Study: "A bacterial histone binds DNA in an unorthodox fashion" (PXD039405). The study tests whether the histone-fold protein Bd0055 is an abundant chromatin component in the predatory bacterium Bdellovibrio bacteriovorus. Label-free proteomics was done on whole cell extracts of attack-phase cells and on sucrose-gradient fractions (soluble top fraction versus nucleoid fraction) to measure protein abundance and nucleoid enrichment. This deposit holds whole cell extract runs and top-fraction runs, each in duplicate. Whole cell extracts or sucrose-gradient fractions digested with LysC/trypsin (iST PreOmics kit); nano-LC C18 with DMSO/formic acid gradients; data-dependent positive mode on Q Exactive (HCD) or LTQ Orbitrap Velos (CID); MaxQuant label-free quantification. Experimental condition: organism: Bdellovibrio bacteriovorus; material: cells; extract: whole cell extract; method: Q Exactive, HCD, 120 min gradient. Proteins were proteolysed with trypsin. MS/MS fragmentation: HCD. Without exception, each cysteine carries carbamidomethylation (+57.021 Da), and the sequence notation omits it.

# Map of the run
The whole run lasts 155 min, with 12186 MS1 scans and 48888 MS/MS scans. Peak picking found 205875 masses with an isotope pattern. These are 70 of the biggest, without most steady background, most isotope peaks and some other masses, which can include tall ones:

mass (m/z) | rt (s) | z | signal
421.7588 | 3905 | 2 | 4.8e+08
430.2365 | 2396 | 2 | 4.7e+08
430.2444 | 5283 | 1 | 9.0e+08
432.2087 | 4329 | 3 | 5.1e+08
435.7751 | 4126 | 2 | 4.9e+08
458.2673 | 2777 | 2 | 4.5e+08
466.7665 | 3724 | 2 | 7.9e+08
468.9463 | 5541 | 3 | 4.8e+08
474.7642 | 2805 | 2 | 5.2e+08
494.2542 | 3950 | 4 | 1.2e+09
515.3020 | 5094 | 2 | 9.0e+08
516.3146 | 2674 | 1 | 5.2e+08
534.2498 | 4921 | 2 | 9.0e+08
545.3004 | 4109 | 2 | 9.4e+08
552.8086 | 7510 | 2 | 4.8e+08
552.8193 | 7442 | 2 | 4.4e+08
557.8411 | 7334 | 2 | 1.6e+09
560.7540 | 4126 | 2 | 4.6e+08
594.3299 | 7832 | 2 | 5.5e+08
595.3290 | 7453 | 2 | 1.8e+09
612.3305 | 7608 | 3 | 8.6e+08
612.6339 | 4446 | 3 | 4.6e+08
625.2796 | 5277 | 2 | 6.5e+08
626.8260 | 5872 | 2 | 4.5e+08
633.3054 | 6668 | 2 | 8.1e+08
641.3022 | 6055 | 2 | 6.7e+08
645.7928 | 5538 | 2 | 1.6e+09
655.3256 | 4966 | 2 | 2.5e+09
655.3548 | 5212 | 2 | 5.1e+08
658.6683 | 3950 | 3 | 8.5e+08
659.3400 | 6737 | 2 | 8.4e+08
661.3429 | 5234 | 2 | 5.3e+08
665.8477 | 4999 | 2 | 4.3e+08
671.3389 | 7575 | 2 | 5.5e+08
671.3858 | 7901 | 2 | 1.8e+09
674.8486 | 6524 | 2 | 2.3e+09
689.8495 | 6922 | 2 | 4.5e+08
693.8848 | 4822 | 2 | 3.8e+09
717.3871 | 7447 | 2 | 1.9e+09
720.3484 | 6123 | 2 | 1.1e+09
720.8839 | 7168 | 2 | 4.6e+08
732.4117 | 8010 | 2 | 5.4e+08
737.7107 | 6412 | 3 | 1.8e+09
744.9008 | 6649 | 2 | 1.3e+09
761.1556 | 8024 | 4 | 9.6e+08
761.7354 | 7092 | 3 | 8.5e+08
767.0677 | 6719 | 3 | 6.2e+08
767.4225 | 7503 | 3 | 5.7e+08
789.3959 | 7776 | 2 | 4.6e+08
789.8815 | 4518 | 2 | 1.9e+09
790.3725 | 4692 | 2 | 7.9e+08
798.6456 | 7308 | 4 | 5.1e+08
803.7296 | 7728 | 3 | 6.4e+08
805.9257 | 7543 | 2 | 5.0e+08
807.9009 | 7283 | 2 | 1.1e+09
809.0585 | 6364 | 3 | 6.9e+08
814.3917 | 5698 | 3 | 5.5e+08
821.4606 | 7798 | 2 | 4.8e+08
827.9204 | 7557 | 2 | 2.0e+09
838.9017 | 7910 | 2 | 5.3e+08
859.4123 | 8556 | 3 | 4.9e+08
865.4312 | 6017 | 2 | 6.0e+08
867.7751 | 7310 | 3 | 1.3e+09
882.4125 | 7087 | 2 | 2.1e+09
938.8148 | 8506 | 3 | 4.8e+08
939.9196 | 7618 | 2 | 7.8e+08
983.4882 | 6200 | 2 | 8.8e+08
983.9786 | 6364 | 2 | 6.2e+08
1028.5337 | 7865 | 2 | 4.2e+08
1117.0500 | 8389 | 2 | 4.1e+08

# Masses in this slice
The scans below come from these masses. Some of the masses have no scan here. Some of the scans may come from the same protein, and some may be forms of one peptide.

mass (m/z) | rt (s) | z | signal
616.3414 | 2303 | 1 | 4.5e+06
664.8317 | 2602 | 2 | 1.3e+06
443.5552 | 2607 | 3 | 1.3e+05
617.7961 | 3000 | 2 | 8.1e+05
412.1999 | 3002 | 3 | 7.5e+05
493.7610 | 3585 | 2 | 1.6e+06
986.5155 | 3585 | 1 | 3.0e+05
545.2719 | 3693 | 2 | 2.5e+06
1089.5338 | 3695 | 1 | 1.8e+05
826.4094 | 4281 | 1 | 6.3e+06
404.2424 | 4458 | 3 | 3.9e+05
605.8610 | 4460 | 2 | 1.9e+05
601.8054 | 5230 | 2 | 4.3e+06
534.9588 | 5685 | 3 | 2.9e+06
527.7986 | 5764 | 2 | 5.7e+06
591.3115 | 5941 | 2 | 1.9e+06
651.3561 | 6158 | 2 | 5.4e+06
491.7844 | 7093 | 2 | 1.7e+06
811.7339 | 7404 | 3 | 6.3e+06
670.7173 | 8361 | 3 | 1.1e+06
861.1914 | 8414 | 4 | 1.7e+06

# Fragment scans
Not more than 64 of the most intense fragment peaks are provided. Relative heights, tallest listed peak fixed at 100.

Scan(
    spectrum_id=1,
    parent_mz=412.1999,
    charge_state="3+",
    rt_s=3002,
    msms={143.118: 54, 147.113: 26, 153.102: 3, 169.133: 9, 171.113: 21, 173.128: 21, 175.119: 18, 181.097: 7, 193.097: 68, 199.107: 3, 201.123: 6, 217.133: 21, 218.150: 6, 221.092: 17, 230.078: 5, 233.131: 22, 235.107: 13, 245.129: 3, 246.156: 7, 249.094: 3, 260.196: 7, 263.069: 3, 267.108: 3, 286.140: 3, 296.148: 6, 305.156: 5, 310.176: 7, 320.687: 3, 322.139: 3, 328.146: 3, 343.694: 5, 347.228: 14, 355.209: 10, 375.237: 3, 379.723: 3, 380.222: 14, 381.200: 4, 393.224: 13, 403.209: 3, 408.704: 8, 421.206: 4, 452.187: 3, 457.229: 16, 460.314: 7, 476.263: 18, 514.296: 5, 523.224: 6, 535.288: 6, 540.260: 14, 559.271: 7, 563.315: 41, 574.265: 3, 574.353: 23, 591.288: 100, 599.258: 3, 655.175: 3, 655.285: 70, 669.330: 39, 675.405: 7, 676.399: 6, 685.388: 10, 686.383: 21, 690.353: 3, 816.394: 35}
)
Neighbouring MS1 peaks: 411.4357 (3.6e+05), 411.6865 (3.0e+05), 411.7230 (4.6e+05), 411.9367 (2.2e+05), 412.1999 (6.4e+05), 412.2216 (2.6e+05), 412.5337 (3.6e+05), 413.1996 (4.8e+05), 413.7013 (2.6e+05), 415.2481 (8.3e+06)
Fragment ions:
147.11: y1 +K
218.15: y2 +A
355.21: y3 +H
669.33: y6 +GQE
816.39: y7 +F
408.70: y7^2+
457.23: y8^2+ +P
305.16: y8^3+
221.09: b2 +GY
322.14: b3 +T
201.12: y2-17
193.10: a2
452.19: GQEH internal
Matches:
- GYTPFGQEHAK: high

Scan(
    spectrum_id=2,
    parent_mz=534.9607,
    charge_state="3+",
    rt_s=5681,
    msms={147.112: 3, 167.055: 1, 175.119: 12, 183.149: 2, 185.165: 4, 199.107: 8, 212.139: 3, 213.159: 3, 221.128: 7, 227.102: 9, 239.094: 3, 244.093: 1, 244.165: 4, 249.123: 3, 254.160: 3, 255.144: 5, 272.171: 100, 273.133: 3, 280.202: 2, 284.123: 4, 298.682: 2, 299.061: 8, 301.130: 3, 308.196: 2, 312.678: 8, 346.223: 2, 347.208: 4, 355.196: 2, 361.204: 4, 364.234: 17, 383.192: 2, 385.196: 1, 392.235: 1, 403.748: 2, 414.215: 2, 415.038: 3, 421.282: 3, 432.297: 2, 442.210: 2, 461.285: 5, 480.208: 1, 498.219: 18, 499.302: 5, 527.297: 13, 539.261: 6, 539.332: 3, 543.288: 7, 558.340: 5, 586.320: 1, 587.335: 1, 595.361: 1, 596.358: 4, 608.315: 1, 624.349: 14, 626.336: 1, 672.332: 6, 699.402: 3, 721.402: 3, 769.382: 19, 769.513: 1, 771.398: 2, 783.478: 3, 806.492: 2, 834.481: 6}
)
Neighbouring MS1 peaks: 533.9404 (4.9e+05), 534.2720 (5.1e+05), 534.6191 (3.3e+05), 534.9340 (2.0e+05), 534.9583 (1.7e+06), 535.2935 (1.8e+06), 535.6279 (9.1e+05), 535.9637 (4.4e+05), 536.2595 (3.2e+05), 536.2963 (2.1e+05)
Fragment ions:
175.12: y1 +R
272.17: y2 +P
543.29: y5 +GVD
672.33: y6 +E
769.38: y7 +P
385.20: y7^2+
364.23: b3 +LLH
527.30: b4 +Y
624.35: b5 +P
312.68: b5^2+
721.40: b6 +P
361.20: b6^2+
834.48: b7 +I
254.16: y2-18
255.14: y2-17
346.22: b3-18
499.30: a4
596.36: a5
806.49: a7
199.11: PE-28 internal
227.10: PE internal
273.13: HY-28 internal
284.12: PEG internal
301.13: HY internal
308.20: PPI internal
383.19: PEGV internal
414.22: LHY internal
498.22: PEGVD internal
Matches:
- LLHYPPIPEGVDPR: high

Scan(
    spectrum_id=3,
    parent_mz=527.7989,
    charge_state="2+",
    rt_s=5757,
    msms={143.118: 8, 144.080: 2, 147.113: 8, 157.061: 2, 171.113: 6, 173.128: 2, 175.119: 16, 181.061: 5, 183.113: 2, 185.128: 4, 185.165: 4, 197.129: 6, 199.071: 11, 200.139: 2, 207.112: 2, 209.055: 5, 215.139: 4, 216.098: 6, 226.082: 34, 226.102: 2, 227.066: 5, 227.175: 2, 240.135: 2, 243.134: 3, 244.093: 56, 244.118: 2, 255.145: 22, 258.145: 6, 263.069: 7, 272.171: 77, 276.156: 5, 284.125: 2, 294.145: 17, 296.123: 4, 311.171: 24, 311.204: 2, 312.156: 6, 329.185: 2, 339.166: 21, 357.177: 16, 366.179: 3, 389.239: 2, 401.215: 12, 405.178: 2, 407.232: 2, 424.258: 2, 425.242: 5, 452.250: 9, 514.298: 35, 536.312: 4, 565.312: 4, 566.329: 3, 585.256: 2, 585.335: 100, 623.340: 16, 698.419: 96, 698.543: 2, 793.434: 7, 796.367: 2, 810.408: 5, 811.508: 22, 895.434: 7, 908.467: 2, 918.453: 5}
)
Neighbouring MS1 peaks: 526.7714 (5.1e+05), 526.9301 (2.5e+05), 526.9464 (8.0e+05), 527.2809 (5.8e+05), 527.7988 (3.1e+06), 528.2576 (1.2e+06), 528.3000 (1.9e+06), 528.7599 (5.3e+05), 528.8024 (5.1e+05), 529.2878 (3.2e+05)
Fragment ions:
175.12: y1 +R
272.17: y2 +P
401.22: y3 +E
514.30: y4 +L
585.34: y5 +A
698.42: y6 +L
811.51: y7 +I
244.09: b2 +EN
357.18: b3 +I
255.15: y2-17
226.08: b2-18
227.07: b2-17
339.17: b3-18
452.25: b4-18
216.10: a2
329.19: a3
185.13: LA internal
215.14: LE-28 internal
227.18: IL internal
243.13: LE internal
Matches:
- ENILALEPR: high

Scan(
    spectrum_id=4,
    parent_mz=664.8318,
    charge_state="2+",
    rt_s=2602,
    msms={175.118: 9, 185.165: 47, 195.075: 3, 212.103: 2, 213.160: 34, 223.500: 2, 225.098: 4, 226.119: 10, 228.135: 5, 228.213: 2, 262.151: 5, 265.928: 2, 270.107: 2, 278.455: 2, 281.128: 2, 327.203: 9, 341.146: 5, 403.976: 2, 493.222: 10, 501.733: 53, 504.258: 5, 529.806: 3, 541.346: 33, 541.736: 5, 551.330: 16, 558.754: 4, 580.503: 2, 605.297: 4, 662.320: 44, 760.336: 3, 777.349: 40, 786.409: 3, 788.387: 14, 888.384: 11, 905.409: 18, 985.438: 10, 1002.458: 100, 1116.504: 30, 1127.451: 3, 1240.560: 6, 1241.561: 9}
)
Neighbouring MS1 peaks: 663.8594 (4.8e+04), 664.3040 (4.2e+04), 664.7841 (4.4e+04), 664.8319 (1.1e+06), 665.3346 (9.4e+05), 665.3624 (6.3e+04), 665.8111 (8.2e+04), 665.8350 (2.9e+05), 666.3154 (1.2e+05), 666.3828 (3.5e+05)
Fragment ions:
175.12: y1 +R
262.15: y2 +S
605.30: y5 +TNQ
662.32: y6 +G
777.35: y7 +D
905.41: y8 +Q
1002.46: y9 +P
501.73: y9^2+
1116.50: y10 +N
558.75: y10^2+
213.16: b2 +VI
327.20: b3 +N
888.38: y8-17
985.44: y9-17
493.22: y9-17^2+
185.17: a2
212.10: NP internal
226.12: PQ internal
228.14: IN internal
341.15: PQD internal
Matches:
- VINPQDGTNQSR: high

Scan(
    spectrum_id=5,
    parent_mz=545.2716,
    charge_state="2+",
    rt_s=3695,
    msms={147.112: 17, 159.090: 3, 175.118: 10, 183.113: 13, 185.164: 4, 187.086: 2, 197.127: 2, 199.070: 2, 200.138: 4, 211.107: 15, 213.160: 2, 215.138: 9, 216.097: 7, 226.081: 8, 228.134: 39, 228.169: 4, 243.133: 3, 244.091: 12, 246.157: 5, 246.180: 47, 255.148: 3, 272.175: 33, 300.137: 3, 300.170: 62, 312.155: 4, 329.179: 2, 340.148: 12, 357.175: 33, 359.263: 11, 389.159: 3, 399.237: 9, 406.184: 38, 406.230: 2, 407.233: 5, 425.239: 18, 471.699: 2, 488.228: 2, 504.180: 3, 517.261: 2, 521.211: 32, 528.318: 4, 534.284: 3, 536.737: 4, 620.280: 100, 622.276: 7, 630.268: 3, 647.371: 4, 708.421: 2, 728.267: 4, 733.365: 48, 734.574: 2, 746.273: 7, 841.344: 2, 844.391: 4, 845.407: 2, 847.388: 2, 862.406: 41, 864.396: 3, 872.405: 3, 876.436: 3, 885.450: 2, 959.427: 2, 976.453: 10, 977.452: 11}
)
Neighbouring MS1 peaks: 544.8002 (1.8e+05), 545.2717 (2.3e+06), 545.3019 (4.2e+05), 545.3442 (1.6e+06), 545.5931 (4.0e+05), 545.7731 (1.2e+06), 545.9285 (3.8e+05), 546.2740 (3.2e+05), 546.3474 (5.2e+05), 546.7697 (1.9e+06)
Fragment ions:
175.12: y1 +R
246.16: y2 +A
406.18: y3 +C
521.21: y4 +D
620.28: y5 +V
733.37: y6 +I
862.41: y7 +E
976.45: y8 +N
228.13: b2 +LN
357.18: b3 +E
844.39: b7
389.16: y3-17
504.18: y4-17
959.43: y8-17
211.11: b2-17
340.15: b3-17
200.14: a2
329.18: a3
185.16: IV-28 internal
213.16: IV internal
215.14: EI-28 internal
216.10: NE-28 internal
226.08: NE-18 internal
243.13: EI internal
244.09: NE internal
977.45: y8 isotope
Matches:
- LNEIVDCAR: high

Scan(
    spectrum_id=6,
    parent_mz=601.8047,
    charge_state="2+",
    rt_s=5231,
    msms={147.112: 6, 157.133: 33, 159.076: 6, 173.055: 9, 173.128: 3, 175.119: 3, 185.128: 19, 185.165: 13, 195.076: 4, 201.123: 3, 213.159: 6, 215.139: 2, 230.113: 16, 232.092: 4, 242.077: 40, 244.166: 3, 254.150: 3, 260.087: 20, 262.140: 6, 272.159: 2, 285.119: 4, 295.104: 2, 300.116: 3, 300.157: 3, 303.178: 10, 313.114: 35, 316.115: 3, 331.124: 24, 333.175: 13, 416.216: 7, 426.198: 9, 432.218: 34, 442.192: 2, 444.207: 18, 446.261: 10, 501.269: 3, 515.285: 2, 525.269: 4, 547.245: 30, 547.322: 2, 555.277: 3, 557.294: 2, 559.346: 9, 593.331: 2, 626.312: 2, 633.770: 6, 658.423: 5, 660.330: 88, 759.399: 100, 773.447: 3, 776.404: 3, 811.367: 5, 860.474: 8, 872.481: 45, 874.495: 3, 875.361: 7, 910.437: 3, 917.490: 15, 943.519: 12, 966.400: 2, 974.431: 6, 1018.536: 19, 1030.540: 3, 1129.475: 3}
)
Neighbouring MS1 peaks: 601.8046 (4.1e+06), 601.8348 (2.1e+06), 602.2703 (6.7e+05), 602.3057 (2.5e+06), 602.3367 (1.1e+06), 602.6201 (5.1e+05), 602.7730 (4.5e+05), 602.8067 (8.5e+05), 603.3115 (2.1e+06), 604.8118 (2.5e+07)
Fragment ions:
147.11: y1 +K
759.40: y8
872.48: y9 +L
501.27: y10^2+ +E
331.12: b3 +NSE
444.21: b4 +L
557.29: b5 +I
313.11: b3-18
426.20: b4-18
416.22: a4
232.09: SSG internal
Matches:
- NSELIPNSSGGK: low

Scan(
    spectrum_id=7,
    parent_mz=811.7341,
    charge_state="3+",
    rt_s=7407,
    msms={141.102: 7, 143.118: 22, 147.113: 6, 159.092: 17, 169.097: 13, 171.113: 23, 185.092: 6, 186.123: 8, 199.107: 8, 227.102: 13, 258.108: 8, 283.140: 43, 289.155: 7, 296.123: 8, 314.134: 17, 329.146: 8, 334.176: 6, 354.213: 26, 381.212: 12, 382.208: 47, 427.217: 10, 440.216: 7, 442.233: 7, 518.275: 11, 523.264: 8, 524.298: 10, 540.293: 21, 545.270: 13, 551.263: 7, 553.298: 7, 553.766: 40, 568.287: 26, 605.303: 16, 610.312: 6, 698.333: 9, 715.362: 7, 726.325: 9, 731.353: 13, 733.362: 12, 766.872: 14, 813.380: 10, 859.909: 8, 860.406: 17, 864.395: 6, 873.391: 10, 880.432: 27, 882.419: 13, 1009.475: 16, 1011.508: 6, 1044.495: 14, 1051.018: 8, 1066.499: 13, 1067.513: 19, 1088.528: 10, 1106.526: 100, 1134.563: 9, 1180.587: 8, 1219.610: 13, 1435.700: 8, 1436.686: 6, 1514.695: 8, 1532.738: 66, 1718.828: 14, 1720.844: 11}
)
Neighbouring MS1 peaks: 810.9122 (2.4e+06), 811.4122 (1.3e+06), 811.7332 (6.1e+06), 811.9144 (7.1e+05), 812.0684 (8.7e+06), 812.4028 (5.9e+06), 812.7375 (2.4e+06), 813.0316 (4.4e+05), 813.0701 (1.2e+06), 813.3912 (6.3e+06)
Fragment ions:
147.11: y1 +K
381.21: y3 +FS
518.28: y4 +H
605.30: y5 +S
733.36: y6 +Q
880.43: y7 +F
1009.48: y8 +E
1106.53: y9 +P
553.77: y9^2+
1219.61: y10 +L
610.31: y10^2+
1435.70: y12 +SE
1532.74: y13 +P
766.87: y13^2+
1718.83: y14 +W
859.91: y14^2+
171.11: b2 +AV
334.18: b3 +Y
1088.53: y9-18
143.12: a2
141.10: PA-28 internal
169.10: PA internal
185.09: PS internal
199.11: PE-28 internal
227.10: PE internal
283.14: PAN internal
296.12: PSE-18 internal
314.13: PSE internal
382.21: PANV internal
427.22: PSEL internal
568.29: PANVW internal
726.33: PEFQSH internal
159.09: imm W
Matches:
- AVYPANVWPSELPEFQSHFSK: high
Probable second peptide in the scan: AADALIGAIDDDGYIK [z=2] - b3 258.11, b4 329.15, b5 442.23, y10 1066.50

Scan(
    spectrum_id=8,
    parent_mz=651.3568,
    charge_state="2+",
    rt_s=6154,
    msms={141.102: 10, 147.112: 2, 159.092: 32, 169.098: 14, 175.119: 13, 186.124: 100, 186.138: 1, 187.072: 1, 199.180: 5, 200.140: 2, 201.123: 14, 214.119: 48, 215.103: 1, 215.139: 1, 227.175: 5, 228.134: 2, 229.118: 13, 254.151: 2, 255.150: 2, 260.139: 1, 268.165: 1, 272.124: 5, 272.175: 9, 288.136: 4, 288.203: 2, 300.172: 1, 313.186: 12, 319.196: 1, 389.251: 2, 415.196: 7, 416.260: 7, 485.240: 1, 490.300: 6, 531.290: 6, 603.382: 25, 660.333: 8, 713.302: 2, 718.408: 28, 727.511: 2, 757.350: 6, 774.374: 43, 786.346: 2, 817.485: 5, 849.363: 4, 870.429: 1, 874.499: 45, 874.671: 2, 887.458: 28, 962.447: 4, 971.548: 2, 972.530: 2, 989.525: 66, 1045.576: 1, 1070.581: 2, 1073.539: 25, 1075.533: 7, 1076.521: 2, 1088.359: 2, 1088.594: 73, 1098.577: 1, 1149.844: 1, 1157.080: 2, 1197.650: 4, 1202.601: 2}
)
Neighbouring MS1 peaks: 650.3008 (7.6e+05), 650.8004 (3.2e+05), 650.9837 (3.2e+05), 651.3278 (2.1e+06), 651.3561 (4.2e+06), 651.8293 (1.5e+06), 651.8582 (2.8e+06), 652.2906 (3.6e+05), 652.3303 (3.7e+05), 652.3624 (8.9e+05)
Fragment ions:
175.12: y1 +R
288.20: y2 +I
389.25: y3 +T
490.30: y4 +T
603.38: y5 +I
718.41: y6 +D
817.49: y7 +V
874.50: y8 +G
989.53: y9 +D
1088.59: y10 +V
214.12: b2 +NV
313.19: b3 +V
485.24: b5 +DG
1070.58: y10-18
186.12: a2
215.10: VD internal
215.14: IT internal
272.12: VDG internal
Matches:
- NVVDGVDITTIR: high
Probable second peptide in the scan: VEWLNEDQLR [z=2] - b2 229.12, b3 415.20, y3 416.26, y4 531.29, y5 660.33, y6 774.37, y7 887.46, y8 1073.54

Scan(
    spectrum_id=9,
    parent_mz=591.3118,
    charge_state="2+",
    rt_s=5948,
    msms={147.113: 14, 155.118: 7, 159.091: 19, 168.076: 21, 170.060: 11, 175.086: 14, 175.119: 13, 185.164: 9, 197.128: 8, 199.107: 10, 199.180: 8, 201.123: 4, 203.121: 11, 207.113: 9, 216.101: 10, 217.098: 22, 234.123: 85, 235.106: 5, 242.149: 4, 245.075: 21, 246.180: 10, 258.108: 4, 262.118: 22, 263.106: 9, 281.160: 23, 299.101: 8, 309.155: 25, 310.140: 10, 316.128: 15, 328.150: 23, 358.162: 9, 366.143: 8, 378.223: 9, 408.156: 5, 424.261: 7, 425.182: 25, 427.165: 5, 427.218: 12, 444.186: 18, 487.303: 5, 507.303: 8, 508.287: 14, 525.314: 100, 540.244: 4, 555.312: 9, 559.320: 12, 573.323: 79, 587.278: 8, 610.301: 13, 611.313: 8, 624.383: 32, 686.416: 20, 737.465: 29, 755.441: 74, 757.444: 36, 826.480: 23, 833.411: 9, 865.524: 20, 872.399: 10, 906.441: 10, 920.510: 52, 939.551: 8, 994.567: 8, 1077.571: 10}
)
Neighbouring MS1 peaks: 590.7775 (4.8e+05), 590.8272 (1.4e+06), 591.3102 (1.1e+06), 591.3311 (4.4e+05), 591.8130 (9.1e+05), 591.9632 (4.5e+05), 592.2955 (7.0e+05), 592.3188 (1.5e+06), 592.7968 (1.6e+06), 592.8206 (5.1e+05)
Fragment ions:
147.11: y1 +K
246.18: y2 +V
573.32: y5 +PTE
686.42: y6 +L
757.44: y7 +A
920.51: y8 +Y
262.12: b2 +NF
425.18: b3 +Y
555.31: y5-18
408.16: b3-17
234.12: a2
310.14: PTE-18 internal
328.15: PTE internal
427.22: PTEV internal
Matches:
- NFYALPTEVK: high
Probable second peptide in the scan: WEQLVPPGVR [z=2] - y1 175.12, b2 316.13, b3 444.19, y5 525.31, y6 624.38, y7 737.47, y8 865.52, y9 994.57

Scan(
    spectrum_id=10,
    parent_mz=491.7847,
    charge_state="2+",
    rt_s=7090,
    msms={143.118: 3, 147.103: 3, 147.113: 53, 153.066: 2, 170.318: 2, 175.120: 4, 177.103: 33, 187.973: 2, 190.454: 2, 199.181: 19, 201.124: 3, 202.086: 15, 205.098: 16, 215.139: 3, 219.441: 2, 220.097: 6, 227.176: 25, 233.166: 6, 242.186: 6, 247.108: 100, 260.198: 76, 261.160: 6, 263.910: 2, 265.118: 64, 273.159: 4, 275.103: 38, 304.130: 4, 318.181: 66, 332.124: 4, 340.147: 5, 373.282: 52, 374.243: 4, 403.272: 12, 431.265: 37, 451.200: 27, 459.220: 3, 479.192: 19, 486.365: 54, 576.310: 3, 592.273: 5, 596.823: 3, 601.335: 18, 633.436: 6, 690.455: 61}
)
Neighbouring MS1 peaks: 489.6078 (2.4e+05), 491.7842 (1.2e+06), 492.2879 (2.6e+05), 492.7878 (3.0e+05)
Fragment ions:
147.11: y1 +K
260.20: y2 +L
373.28: y3 +I
486.37: y4 +I
633.44: y5 +F
690.46: y6 +G
242.19: y2-18
275.10: b2-18
332.12: b3-18
479.19: b4-18
592.27: b5-18
265.12: a2
177.10: GF-28 internal
199.18: II-28 internal
205.10: GF internal
227.18: II internal
233.17: FI-28 internal
261.16: FI internal
318.18: GFI internal
374.24: FII internal
431.27: GFII internal
Matches:
- EYGFIILK: high

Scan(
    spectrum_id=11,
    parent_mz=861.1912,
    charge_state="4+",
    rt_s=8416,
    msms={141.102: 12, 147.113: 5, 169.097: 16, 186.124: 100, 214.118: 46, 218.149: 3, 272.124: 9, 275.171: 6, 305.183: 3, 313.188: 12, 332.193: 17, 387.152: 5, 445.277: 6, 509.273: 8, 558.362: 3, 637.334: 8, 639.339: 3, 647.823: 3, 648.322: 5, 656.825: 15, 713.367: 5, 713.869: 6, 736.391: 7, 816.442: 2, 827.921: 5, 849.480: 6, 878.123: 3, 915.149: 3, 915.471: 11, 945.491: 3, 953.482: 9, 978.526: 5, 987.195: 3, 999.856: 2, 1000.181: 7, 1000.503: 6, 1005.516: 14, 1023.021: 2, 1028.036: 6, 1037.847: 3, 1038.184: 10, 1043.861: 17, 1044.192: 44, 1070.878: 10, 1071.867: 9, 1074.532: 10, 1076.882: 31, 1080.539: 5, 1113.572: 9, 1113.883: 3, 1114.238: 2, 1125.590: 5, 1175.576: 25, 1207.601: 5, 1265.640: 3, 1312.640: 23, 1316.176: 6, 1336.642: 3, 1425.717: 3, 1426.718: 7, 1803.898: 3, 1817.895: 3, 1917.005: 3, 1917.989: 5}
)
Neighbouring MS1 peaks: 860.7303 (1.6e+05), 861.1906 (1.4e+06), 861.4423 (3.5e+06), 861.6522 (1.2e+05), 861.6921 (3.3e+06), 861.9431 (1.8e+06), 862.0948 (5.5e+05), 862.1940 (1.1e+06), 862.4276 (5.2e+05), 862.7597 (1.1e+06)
Fragment ions:
147.11: y1 +K
218.15: y2 +A
275.17: y3 +G
332.19: y4 +G
445.28: y5 +L
558.36: y6 +L
816.44: y8 +EE
945.49: y9 +E
1074.53: y10 +E
1175.58: y11 +T
1312.64: y12 +H
656.83: y12^2+
1425.72: y13 +I
713.37: y13^2+
827.92: y15^2+ +TQ
915.15: y24^3+
953.48: y25^3+ +D
1005.52: y27^3+ +GV
1043.86: y28^3+ +D
1076.88: y29^3+ +V
214.12: b2 +NV
313.19: b3 +V
647.82: y12-18^2+
1000.50: b18-17^2+
186.12: a2
272.12: VDG internal
387.15: DGVD internal
713.87: y13^2+ isotope
1044.19: y28^3+ isotope
Matches:
- NVVDGVDITTIRDIFETQIHTEEEELLGGAK: high

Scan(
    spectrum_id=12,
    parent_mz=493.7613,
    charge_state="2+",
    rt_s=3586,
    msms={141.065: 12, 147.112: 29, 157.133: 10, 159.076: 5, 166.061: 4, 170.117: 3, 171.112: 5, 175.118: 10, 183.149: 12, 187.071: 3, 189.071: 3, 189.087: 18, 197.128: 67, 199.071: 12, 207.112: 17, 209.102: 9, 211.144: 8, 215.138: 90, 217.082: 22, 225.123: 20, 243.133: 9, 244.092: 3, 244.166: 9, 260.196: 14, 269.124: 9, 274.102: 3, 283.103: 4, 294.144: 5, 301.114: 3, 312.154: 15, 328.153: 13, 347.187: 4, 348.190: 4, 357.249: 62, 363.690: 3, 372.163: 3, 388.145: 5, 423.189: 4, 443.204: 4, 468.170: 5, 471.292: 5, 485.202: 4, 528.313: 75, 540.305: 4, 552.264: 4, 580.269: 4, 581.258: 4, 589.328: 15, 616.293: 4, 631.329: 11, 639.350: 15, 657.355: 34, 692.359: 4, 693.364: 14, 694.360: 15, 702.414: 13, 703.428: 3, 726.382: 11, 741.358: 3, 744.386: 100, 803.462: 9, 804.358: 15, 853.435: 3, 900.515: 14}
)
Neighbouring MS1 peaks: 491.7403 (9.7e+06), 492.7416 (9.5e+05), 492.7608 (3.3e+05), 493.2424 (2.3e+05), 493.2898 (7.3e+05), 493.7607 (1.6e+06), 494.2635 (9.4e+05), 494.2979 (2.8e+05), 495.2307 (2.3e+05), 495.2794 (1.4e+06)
Fragment ions:
147.11: y1 +K
260.20: y2 +L
357.25: y3 +P
471.29: y4 +N
528.31: y5 +G
657.36: y6 +E
744.39: y7 +S
243.13: b2 +EL
639.35: y6-18
726.38: y7-18
363.69: y7-18^2+
225.12: b2-18
312.15: b3-18
215.14: a2
159.08: EG-28 internal
183.15: PL-28 internal
187.07: EG internal
189.09: SE-28 internal
199.07: SE-18 internal
211.14: PL internal
217.08: SE internal
269.12: GNP internal
274.10: SEG internal
283.10: EGN-18 internal
301.11: EGN internal
388.15: SEGN internal
Matches:
- ELSEGNPLK: high
Probable second peptide in the scan: SFHAHPTLSEVVR [z=3] - y1 175.12, b3 372.16, b4 443.20, y5 589.33, y6 702.41, y7 803.46, y8 900.52

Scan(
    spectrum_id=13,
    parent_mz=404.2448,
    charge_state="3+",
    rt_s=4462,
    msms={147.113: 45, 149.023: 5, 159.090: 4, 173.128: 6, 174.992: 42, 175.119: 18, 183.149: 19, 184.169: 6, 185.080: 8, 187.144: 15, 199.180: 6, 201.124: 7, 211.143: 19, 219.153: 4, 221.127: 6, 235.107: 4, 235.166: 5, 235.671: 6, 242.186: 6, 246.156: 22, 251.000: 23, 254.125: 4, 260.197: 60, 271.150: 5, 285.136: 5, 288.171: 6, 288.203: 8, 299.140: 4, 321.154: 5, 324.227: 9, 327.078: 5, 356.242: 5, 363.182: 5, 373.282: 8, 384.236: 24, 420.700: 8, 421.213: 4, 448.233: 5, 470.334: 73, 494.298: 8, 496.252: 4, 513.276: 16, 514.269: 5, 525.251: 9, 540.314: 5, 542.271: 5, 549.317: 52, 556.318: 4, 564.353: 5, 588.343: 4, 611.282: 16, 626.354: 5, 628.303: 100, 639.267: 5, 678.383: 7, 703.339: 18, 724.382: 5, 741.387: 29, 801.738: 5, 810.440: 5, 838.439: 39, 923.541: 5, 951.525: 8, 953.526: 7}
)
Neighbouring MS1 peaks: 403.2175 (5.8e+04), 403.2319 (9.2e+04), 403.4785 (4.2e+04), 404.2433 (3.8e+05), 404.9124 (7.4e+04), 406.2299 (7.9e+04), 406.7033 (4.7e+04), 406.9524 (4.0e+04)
Fragment ions:
147.11: y1 +K
260.20: y2 +L
373.28: y3 +L
187.14: y3^2+
470.33: y4 +P
235.67: y4^2+
549.32: y9^2+
384.24: b3 +LNR
626.35: b5 +IE
741.39: b6 +D
838.44: b7 +P
951.53: b8 +L
242.19: y2-18
540.31: y9-18^2+
356.24: a3
810.44: a7
183.15: PL-28 internal
211.14: PL internal
271.15: NR internal
324.23: PLL internal
513.28: NRIE internal
Matches:
- LNRIEDPLLK: high

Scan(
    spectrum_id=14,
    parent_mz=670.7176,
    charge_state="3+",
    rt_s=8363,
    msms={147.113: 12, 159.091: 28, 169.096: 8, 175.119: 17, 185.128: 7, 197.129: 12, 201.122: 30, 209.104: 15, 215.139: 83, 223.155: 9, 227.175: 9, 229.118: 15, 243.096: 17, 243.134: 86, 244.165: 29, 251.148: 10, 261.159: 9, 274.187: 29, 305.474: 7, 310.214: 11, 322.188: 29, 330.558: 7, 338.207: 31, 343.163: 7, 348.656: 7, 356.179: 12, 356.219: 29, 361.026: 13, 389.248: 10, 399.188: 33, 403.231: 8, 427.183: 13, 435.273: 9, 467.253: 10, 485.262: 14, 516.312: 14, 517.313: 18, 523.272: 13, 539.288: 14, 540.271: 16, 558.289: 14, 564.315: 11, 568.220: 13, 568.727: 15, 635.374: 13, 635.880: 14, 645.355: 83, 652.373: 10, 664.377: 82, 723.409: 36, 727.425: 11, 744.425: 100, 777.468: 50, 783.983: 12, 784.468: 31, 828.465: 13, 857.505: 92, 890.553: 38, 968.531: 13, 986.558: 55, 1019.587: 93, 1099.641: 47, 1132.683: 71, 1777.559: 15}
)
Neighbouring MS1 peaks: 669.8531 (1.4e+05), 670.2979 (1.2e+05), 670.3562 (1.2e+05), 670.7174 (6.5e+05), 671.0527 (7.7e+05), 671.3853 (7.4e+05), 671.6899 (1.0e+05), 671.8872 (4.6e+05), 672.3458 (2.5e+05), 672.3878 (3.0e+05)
Fragment ions:
175.12: y1 +R
389.25: y3 +TI
517.31: y4 +Q
664.38: y5 +F
777.47: y6 +L
890.55: y7 +L
1019.59: y8 +E
1132.68: y9 +L
635.37: y10^2+ +H
727.43: y12^2+ +LA
783.98: y13^2+ +L
427.18: b4-17
539.29: b5-18
540.27: b5-17
652.37: b6-18
723.41: b7-18
322.19: LAH internal
356.22: LEL internal
435.27: LLAH internal
635.88: y10^2+ isotope
Matches:
- QSDILLAHLELLFQTIR: high

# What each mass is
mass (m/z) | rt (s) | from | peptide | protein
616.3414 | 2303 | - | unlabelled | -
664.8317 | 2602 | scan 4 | VINPQDGTNQSR | 2-oxoglutarate-dependent ethylene/succinate-forming enzyme (Q6MQL3)
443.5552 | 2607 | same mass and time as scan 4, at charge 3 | VINPQDGTNQSR | 2-oxoglutarate-dependent ethylene/succinate-forming enzyme (Q6MQL3)
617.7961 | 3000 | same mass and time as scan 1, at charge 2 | GYTPFGQEHAK | 2-oxoglutarate-dependent ethylene/succinate-forming enzyme (Q6MQL3)
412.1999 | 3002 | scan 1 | GYTPFGQEHAK | 2-oxoglutarate-dependent ethylene/succinate-forming enzyme (Q6MQL3)
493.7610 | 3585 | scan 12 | ELSEGNPLK | 2-oxoglutarate-dependent ethylene/succinate-forming enzyme (Q6MQL3)
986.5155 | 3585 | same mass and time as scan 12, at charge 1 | ELSEGNPLK | 2-oxoglutarate-dependent ethylene/succinate-forming enzyme (Q6MQL3)
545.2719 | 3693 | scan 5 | LNEIVDCAR | motA
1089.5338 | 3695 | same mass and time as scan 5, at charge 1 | LNEIVDCAR | motA
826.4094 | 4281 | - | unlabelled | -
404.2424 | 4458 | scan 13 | LNRIEDPLLK | motA
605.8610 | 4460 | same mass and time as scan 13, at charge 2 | LNRIEDPLLK | motA
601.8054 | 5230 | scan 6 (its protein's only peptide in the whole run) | NSELIPNSSGGK (uncertain) | Host cell attachment protein (A0AAQ1NVF5), if the peptide is right (rests on one peptide)
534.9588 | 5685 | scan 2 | LLHYPPIPEGVDPR | 2-oxoglutarate-dependent ethylene/succinate-forming enzyme (Q6MQL3)
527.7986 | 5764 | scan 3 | ENILALEPR | motA
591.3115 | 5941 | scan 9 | NFYALPTEVK | 2-oxoglutarate-dependent ethylene/succinate-forming enzyme (Q6MQL3)
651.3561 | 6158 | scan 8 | NVVDGVDITTIR | motA
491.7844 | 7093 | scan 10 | EYGFIILK | 2-oxoglutarate-dependent ethylene/succinate-forming enzyme (Q6MQL3)
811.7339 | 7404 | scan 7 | AVYPANVWPSELPEFQSHFSK | 2-oxoglutarate-dependent ethylene/succinate-forming enzyme (Q6MQL3)
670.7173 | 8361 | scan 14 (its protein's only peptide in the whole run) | QSDILLAHLELLFQTIR | Uncharacterized protein (Q6MJ80) (rests on one peptide)
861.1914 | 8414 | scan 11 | NVVDGVDITTIRDIFETQIHTEEEELLGGAK | motA

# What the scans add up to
- Scans 1, 2, 4, 7, 9, 10 and 12: 7 peptides of 2-oxoglutarate-dependent ethylene/succinate-forming enzyme (Bd0452, Q6MQL3). These scans cover residues 47-54, 72-81, 94-104, 120-149, 189-202 and 268-279 of its 327 residues.
- Scans 3, 5, 8, 11 and 13: 5 peptides of Motility protein A (motA, Q6URI1). These scans cover residues 78-86, 91-109 and 114-144 of its 250 residues.